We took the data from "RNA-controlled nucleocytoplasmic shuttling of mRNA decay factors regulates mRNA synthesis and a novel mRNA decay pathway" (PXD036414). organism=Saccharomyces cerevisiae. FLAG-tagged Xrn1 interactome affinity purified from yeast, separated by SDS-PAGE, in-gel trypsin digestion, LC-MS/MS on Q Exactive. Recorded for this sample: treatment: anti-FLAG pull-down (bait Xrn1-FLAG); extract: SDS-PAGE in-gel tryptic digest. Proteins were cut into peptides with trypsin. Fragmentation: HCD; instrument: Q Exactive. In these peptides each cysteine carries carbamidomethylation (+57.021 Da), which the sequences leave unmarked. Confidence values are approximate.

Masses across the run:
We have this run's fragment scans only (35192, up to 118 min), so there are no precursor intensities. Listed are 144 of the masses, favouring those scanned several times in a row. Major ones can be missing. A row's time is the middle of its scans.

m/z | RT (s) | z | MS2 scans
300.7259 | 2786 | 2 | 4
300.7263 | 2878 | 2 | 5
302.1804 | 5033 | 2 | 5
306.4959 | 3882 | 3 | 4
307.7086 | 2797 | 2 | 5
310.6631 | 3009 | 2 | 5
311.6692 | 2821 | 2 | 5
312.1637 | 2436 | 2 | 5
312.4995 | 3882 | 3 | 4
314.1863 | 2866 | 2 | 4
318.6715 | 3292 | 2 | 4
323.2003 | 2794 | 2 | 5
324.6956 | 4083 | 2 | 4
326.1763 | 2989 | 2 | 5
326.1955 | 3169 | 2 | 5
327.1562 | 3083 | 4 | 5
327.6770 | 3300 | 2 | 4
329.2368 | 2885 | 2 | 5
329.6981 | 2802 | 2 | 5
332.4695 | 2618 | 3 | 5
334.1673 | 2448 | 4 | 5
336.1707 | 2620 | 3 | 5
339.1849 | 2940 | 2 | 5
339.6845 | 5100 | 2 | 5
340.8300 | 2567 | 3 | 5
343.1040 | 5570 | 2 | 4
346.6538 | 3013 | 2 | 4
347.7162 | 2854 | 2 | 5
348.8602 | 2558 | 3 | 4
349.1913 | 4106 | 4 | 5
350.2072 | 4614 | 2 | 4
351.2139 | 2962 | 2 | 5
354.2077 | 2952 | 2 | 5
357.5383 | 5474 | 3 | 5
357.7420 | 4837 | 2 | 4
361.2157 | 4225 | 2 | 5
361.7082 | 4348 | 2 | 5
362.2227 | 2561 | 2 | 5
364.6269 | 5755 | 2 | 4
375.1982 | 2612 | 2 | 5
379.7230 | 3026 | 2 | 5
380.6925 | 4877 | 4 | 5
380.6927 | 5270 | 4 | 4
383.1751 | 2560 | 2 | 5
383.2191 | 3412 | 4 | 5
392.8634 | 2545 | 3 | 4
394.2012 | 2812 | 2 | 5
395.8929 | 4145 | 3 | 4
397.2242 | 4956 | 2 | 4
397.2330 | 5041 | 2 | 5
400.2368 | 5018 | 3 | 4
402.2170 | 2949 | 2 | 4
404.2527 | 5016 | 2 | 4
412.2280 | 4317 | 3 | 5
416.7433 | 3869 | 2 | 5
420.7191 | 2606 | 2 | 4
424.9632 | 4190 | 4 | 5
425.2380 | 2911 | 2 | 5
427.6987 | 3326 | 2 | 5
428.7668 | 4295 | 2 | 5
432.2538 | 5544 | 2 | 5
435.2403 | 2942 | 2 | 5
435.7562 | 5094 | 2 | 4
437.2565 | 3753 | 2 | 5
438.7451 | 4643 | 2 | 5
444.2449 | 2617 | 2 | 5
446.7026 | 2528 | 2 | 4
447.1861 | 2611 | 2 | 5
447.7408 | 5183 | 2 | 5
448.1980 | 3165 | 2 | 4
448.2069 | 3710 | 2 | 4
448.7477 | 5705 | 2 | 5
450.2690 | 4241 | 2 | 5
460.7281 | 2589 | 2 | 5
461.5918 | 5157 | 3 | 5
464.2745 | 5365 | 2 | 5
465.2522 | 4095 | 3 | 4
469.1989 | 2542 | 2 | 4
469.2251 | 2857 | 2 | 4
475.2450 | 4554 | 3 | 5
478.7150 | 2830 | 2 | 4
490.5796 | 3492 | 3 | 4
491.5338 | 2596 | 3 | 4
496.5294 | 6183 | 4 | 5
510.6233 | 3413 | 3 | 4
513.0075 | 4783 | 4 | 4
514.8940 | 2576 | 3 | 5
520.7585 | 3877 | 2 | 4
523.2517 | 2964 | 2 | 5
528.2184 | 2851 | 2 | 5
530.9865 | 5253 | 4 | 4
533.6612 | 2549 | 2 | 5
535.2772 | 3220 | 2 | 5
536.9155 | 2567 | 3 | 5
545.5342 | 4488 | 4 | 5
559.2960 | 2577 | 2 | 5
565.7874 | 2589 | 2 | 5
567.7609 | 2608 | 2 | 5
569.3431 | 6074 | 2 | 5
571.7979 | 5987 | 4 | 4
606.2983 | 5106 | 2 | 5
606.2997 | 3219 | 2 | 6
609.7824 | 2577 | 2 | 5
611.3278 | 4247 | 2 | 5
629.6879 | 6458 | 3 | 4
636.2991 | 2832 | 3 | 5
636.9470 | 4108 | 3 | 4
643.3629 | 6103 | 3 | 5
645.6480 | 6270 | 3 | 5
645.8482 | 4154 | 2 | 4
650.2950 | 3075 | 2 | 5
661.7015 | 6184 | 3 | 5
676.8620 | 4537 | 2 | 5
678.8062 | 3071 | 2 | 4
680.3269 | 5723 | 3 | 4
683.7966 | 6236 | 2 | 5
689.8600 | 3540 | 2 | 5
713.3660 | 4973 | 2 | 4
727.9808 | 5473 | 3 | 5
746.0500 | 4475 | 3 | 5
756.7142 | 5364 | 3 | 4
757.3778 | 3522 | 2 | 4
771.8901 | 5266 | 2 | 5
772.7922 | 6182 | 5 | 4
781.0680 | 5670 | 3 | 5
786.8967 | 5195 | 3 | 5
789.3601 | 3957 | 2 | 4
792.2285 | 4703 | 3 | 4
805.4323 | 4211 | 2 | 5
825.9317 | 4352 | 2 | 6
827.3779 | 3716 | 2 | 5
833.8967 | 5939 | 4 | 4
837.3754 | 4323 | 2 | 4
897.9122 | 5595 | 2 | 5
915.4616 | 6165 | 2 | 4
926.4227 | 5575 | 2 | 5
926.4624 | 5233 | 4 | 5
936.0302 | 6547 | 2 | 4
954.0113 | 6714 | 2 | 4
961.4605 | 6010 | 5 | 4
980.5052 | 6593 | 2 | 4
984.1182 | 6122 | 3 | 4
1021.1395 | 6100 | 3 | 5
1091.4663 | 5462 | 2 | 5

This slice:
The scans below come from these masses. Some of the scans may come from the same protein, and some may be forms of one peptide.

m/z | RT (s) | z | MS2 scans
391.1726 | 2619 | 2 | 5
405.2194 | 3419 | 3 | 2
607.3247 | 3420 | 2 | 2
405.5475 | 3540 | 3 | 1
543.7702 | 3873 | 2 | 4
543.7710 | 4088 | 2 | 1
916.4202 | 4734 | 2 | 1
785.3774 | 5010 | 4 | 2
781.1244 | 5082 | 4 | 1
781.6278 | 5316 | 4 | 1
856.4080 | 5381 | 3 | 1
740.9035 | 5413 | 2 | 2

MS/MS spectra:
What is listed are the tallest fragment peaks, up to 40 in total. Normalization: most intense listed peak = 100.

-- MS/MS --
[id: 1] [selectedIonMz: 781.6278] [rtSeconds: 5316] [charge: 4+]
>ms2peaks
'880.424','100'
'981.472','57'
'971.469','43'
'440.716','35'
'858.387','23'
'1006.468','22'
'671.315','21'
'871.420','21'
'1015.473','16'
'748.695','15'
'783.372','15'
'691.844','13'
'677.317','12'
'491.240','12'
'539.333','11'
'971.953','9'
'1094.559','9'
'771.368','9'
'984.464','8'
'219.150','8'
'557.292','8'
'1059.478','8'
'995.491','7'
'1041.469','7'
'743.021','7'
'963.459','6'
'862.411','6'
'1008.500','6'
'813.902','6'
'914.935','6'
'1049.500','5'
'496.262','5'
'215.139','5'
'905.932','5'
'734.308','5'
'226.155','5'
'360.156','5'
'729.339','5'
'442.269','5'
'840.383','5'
Peaks accounted for: 496.262 is y4 | 783.372 is y7 | 880.424 is y8 | 440.716 is y8^2 | 981.472 is y9 | 491.240 is y9^2 | 1094.559 is y10 | 442.269 is b4 | 557.292 is b5 | 729.339 is b7 | 858.387 is b8 | 971.469 is b9 | 691.844 is b13^2 | 813.902 is b15^2 | 871.420 is b16^2 | 914.935 is b17^2 | 971.953 is b18^2 | 1015.473 is b19^2 | 677.317 is b19^3 | 748.695 is b21^3 | 862.411 is y8-H2O | 963.459 is y9-H2O | 905.932 is b17-H2O^2 | 1006.468 is b19-H2O^2 | 215.139 is int. IT | 226.155 is int. PK | 360.156 is int. PFD
Proposed peptides:
#1 KAIEN[+0.9840]GDEIPKGEPFDSNSITPGTEFMAK, highly likely
Source protein: 5'-3' exoribonuclease 1 (XRN1, P22147)

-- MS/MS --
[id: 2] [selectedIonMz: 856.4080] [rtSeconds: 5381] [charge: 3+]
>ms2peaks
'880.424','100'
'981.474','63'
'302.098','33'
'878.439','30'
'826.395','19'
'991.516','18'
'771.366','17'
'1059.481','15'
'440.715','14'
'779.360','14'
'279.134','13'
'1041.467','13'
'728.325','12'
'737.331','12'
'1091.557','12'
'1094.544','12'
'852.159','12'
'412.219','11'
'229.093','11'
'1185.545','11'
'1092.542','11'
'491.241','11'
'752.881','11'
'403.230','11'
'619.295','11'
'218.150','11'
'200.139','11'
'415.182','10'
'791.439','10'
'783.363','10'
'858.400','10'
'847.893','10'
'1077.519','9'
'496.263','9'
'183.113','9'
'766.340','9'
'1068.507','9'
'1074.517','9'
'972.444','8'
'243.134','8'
Compared with scan 1, the neutral mass is about 556.28 Da lighter. Recurring here: scan 1's y4, y7, y8, y8^2, y9, y9^2 and y10. Moved by the same mass, divided by the ion's charge: scan 1's b8 to 302.098 (b3 here), b9 to 415.182 (b4 here), b19^2 to 737.331 (b14^2 here).
Peaks accounted for: 218.150 is y2 | 496.263 is y4 | 783.363 is y7 | 880.424 is y8 | 440.715 is y8^2 | 981.474 is y9 | 491.241 is y9^2 | 1094.544 is y10 | 302.098 is b3 | 415.182 is b4 | 826.395 is b8 | 1185.545 is b11 | 737.331 is b14^2 | 200.139 is y2-H2O | 766.340 is y7-NH3 | 1077.519 is y10-NH3 | 1068.507 is y20-NH3^2 | 728.325 is b14-H2O^2 | 243.134 is int. EI | 412.219 is int. PKGE
Proposed peptides:
#1 GDEIPKGEPFDSNSITPGTEFMAK, highly likely
Source protein: 5'-3' exoribonuclease 1 (XRN1, P22147)

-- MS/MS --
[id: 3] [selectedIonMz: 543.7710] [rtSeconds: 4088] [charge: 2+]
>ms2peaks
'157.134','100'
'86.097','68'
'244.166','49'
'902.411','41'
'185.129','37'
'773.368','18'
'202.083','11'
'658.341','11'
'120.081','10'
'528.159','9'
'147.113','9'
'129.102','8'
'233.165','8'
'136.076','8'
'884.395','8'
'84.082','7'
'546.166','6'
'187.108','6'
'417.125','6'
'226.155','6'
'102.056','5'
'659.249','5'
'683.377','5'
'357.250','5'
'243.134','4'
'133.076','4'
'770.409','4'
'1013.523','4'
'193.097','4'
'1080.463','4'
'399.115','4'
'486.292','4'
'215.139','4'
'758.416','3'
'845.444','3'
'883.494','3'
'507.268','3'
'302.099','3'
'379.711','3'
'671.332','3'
Peaks accounted for: 147.113 is y1 | 244.166 is y2 | 357.250 is y3 | 486.292 is y4 | 658.341 is y6 | 773.368 is y7 | 902.411 is y8 | 185.129 is b2 | 129.102 is y1-H2O | 226.155 is y2-H2O | 884.395 is y8-H2O | 157.134 is a2 | 215.139 is int. IE-CO | 243.134 is int. IE | 302.099 is int. EN[+0.9840]G | 417.125 is int. EN[+0.9840]GD | 84.082 is Imm-K-NH3 | 86.097 is Imm-L/I | 102.056 is Imm-E
Proposed peptides:
#1 AIEN[+0.9840]GDEIPK, almost certain
Source protein: 5'-3' exoribonuclease 1 (XRN1, P22147)

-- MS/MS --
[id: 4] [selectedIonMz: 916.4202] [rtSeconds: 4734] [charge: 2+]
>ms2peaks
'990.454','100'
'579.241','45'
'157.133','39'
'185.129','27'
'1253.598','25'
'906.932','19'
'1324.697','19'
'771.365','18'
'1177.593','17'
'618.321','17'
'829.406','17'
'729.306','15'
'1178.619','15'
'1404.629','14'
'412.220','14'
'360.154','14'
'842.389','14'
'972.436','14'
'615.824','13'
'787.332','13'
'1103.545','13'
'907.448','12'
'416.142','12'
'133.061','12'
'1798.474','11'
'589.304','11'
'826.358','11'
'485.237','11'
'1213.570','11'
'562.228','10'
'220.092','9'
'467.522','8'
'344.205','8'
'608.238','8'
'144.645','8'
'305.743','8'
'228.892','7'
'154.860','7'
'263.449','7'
Peaks accounted for: 133.061 is y1 | 220.092 is y2 | 579.241 is y5 | 990.454 is y9 | 1103.545 is y10 | 1404.629 is y13 | 185.129 is b2 | 485.237 is b5 | 729.306 is b7 | 842.389 is b8 | 1253.598 is b12 | 972.436 is y9-H2O | 157.133 is a2 | 360.154 is int. PFD | 412.220 is int. PKGE | 416.142 is int. ENGD
Proposed peptides:
#1 AIENGDEIPKGEPFDSN, almost certain
Source protein: 5'-3' exoribonuclease 1 (XRN1, P22147)

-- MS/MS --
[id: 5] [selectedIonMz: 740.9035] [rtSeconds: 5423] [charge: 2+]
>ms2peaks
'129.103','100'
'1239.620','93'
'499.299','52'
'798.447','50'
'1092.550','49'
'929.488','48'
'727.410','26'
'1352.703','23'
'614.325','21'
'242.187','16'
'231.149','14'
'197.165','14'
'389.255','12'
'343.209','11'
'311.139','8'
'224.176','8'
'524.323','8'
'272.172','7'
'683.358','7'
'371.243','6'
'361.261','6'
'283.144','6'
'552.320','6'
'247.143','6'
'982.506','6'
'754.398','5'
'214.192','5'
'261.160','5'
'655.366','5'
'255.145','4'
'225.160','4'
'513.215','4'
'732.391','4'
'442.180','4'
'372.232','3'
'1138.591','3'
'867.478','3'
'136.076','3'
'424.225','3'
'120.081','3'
Peaks accounted for: 272.172 is y2 | 343.209 is y3 | 499.299 is y5 | 614.325 is y6 | 727.410 is y7 | 798.447 is y8 | 929.488 is y9 | 1092.550 is y10 | 1239.620 is y11 | 1352.703 is y12 | 242.187 is b2 | 389.255 is b3 | 552.320 is b4 | 683.358 is b5 | 754.398 is b6 | 867.478 is b7 | 982.506 is b8 | 1138.591 is b10 | 255.145 is y2-NH3 | 224.176 is b2-H2O | 225.160 is b2-NH3 | 371.243 is b3-H2O | 372.232 is b3-NH3 | 214.192 is a2 | 361.261 is a3 | 524.323 is a4 | 655.366 is a5 | 732.391 is precursor-NH3^2 | 261.160 is int. IF | 283.144 is int. FY-CO | 311.139 is int. FY | 424.225 is int. IFY | 442.180 is int. FYM | 513.215 is int. FYMA | 120.081 is Imm-F | 136.076 is Imm-Y
Proposed peptides:
#1 KIFYMAIDGVAPR, almost certain
Source protein: 5'-3' exoribonuclease 1 (XRN1, P22147)

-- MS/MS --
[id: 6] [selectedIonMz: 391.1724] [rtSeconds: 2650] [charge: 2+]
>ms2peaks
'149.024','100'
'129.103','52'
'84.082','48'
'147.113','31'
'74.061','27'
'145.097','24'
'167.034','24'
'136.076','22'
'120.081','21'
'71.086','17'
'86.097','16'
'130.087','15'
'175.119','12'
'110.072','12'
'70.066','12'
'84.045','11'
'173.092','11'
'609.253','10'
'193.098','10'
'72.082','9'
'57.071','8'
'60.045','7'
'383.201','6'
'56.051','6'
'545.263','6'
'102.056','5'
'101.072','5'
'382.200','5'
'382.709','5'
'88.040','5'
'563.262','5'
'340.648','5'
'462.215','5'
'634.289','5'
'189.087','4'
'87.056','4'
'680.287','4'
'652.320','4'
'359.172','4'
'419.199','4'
Peaks accounted for: 147.113 is y1 | 462.215 is y4 | 609.253 is y5 | 680.287 is y6 | 340.648 is y6^2 | 173.092 is b2 | 129.103 is y1-H2O | 130.087 is y1-NH3 | 74.061 is a1 | 145.097 is a2 | 359.172 is precursor-CH4SO^2 | 84.045 is Imm-E-H2O | 84.082 is Imm-K-NH3 | 88.040 is Imm-D | 102.056 is Imm-E
Proposed peptides:
#1 TAM[+15.9949]DAEK, almost certain
Source protein: 5'-3' exoribonuclease 1 (XRN1, P22147)

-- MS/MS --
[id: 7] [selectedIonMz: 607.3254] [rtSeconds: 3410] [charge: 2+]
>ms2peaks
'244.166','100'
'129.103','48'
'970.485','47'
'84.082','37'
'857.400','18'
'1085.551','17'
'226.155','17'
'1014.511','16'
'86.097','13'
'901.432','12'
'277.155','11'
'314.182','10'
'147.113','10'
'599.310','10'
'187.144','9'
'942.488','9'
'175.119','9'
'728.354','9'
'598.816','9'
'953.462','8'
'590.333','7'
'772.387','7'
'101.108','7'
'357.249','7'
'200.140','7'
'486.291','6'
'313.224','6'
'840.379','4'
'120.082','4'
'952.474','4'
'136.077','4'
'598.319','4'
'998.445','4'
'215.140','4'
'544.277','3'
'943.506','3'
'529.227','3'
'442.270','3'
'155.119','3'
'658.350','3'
Against scan 3, this peptide measures about 127.11 Da heavier. The peaks in common include that scan's y1, y2, y3, y4 and y6.
Peaks accounted for: 147.113 is y1 | 244.166 is y2 | 357.249 is y3 | 486.291 is y4 | 658.350 is y6 | 772.387 is y7 | 901.432 is y8 | 1014.511 is y9 | 1085.551 is y10 | 200.140 is b2 | 313.224 is b3 | 442.270 is b4 | 728.354 is b7 | 857.400 is b8 | 970.485 is b9 | 129.103 is y1-H2O | 226.155 is y2-H2O | 840.379 is b8-NH3 | 952.474 is b9-H2O | 953.462 is b9-NH3 | 101.108 is a1 | 942.488 is a9 | 598.319 is precursor-H2O^2 | 598.816 is precursor-NH3^2 | 84.082 is Imm-K-NH3 | 86.097 is Imm-L/I
Proposed peptides:
#1 KAIENGDEIPK, almost certain
Source protein: 5'-3' exoribonuclease 1 (XRN1, P22147)

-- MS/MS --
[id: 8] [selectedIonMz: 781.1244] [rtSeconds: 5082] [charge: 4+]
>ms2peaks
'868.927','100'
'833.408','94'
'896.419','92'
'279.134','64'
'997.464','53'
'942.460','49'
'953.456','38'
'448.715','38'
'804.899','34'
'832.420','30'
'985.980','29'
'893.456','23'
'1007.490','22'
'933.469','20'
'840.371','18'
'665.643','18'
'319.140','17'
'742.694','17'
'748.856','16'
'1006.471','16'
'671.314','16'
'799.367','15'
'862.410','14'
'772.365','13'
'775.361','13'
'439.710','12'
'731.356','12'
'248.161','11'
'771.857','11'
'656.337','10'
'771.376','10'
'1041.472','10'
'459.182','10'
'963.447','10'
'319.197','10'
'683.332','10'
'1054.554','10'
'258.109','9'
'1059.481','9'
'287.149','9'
Peaks accounted for: 799.367 is y7 | 896.419 is y8 | 448.715 is y8^2 | 997.464 is y9 | 840.371 is b8 | 953.456 is b9 | 731.356 is b14^2 | 804.899 is b15^2 | 862.410 is b16^2 | 1006.471 is b19^2 | 671.314 is b19^3 | 742.694 is b21^3 | 832.420 is y8-CH4SO | 439.710 is y8-H2O^2 | 933.469 is y9-CH4SO | 963.447 is y18-H2O^2 | 656.337 is int. PKGEPF
Proposed peptides:
#1 KAIEN[-17.0265]GDEIPKGEPFDSNSITPGTEFM[+15.9949]AK, less likely
Source protein: 5'-3' exoribonuclease 1 (XRN1, P22147), if the peptide is right

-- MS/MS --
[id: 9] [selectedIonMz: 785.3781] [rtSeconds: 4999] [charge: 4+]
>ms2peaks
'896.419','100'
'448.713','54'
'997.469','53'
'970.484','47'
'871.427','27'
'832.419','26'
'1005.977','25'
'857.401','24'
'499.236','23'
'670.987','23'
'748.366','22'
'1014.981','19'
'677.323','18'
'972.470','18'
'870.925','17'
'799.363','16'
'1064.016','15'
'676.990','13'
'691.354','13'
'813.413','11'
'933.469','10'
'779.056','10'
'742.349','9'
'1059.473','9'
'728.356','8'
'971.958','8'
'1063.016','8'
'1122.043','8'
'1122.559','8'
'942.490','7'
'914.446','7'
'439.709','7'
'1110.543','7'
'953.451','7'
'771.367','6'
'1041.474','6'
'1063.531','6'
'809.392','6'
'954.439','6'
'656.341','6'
Against scan 7, the neutral mass is about 1924.85 Da heavier. The peaks in common include that scan's b7, b8 and b9.
Peaks accounted for: 742.349 is y6 | 799.363 is y7 | 896.419 is y8 | 448.713 is y8^2 | 997.469 is y9 | 499.236 is y9^2 | 1110.543 is y10 | 728.356 is b7 | 857.401 is b8 | 970.484 is b9 | 691.354 is b13^2 | 813.413 is b15^2 | 870.925 is b16^2 | 914.446 is b17^2 | 1014.981 is b19^2 | 676.990 is b19^3 | 1122.043 is b21^2 | 748.366 is b21^3 | 832.419 is y8-CH4SO | 439.709 is y8-H2O^2 | 933.469 is y9-CH4SO | 953.451 is b9-NH3 | 1005.977 is b19-H2O^2 | 1063.016 is b20-NH3^2 | 942.490 is a9 | 656.341 is int. PKGEPF | 677.323 is b19^3 M+1 | 871.427 is b16^2 M+1
Proposed peptides:
#1 KAIENGDEIPKGEPFDSNSITPGTEFM[+15.9949]AK, highly likely
Source protein: 5'-3' exoribonuclease 1 (XRN1, P22147)

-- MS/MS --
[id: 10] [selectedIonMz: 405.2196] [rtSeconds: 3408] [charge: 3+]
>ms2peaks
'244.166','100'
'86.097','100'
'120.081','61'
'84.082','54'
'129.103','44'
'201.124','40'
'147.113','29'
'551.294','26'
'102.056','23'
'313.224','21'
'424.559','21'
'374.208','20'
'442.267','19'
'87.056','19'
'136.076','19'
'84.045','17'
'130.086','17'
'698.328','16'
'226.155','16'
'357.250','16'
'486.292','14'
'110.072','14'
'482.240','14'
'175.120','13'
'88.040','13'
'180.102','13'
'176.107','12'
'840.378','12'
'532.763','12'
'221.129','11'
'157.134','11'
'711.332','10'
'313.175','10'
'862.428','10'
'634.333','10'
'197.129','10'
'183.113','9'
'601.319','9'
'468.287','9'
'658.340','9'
The same neutral mass as scan 7, at another charge and at about the same time. Shared peaks include that scan's b3, b4, y1, y2, y3, y4 and y6.
Peaks accounted for: 147.113 is y1 | 244.166 is y2 | 357.250 is y3 | 486.292 is y4 | 601.319 is y5 | 658.340 is y6 | 313.224 is b3 | 442.267 is b4 | 129.103 is y1-H2O | 130.086 is y1-NH3 | 226.155 is y2-H2O | 183.113 is b2-NH3 | 711.332 is b7-NH3 | 840.378 is b8-NH3 | 84.045 is Imm-E-H2O | 84.082 is Imm-K-NH3 | 86.097 is Imm-L/I | 87.056 is Imm-N | 88.040 is Imm-D | 102.056 is Imm-E
Proposed peptides:
#1 KAIENGDEIPK, almost certain
Source protein: 5'-3' exoribonuclease 1 (XRN1, P22147)

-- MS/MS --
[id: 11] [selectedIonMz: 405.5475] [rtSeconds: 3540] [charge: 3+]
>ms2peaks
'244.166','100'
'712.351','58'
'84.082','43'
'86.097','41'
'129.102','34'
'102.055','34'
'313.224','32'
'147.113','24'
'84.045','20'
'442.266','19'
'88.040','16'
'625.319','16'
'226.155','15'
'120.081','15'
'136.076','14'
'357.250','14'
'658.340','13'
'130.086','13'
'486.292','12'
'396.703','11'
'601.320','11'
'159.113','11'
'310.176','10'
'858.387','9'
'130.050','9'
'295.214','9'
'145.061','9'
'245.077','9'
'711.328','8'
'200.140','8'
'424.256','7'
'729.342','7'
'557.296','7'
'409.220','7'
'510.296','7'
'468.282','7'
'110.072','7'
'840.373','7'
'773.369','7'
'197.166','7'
Compared with scan 10, this peptide measures about 0.98 Da heavier. The peaks in common include scan 10's b3, b4, y1, y2, y3, y4, y5 and y6.
Peaks accounted for: 147.113 is y1 | 244.166 is y2 | 357.250 is y3 | 486.292 is y4 | 601.320 is y5 | 658.340 is y6 | 773.369 is y7 | 200.140 is b2 | 313.224 is b3 | 442.266 is b4 | 557.296 is b5 | 729.342 is b7 | 858.387 is b8 | 129.102 is y1-H2O | 130.086 is y1-NH3 | 226.155 is y2-H2O | 468.282 is y4-H2O | 295.214 is b3-H2O | 424.256 is b4-H2O | 711.328 is b7-H2O | 840.373 is b8-H2O | 245.077 is int. EN[+0.9840] | 84.045 is Imm-E-H2O | 84.082 is Imm-K-NH3 | 86.097 is Imm-L/I | 88.040 is Imm-D | 102.055 is Imm-E
Proposed peptides:
#1 KAIEN[+0.9840]GDEIPK, almost certain
Source protein: 5'-3' exoribonuclease 1 (XRN1, P22147)

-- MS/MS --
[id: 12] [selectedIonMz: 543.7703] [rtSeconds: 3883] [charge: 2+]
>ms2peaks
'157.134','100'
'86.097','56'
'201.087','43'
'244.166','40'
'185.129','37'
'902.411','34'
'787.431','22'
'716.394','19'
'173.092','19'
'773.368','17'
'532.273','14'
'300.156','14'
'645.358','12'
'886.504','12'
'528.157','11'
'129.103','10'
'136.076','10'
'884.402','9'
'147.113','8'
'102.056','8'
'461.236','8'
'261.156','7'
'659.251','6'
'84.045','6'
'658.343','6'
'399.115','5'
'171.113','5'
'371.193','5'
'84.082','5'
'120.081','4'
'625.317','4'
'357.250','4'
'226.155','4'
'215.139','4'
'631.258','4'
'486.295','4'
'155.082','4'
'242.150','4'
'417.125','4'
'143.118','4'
Same precursor as scan 3, but 3 min earlier. The peaks in common include that scan's b2, y1, y2, y3, y4, y6, y7 and y8.
Peaks accounted for: 147.113 is y1 | 244.166 is y2 | 357.250 is y3 | 486.295 is y4 | 658.343 is y6 | 773.368 is y7 | 902.411 is y8 | 185.129 is b2 | 129.103 is y1-H2O | 226.155 is y2-H2O | 884.402 is y8-H2O | 157.134 is a2 | 417.125 is int. EN[+0.9840]GD | 84.045 is Imm-E-H2O | 84.082 is Imm-K-NH3 | 86.097 is Imm-L/I | 102.056 is Imm-E
Proposed peptides:
#1 AIEN[+0.9840]GDEIPK, almost certain
Source protein: 5'-3' exoribonuclease 1 (XRN1, P22147)

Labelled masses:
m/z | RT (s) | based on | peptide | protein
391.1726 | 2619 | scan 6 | TAM[+15.9949]DAEK | XRN1
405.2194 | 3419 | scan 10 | KAIENGDEIPK | XRN1
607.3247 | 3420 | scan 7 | KAIENGDEIPK | XRN1
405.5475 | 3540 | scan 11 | KAIEN[+0.9840]GDEIPK | XRN1
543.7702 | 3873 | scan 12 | AIEN[+0.9840]GDEIPK | XRN1
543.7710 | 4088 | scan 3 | AIEN[+0.9840]GDEIPK | XRN1
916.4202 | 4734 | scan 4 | AIENGDEIPKGEPFDSN | XRN1
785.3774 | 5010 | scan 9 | KAIENGDEIPKGEPFDSNSITPGTEFM[+15.9949]AK | XRN1
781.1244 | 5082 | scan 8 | KAIEN[-17.0265]GDEIPKGEPFDSNSITPGTEFM[+15.9949]AK (only a guess) | XRN1, if the peptide is right
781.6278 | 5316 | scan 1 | KAIEN[+0.9840]GDEIPKGEPFDSNSITPGTEFMAK | XRN1
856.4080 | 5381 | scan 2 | GDEIPKGEPFDSNSITPGTEFMAK | XRN1
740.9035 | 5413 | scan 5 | KIFYMAIDGVAPR | XRN1

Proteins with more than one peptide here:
- Scans 1, 2, 3, 4, 5, 6, 7, 9, 10, 11 and 12: 7 peptides of 5'-3' exoribonuclease 1 (XRN1, P22147). These scans cover residues 79-91, 104-110 and 114-142 of its 1528 residues. Scan 8 may belong here too.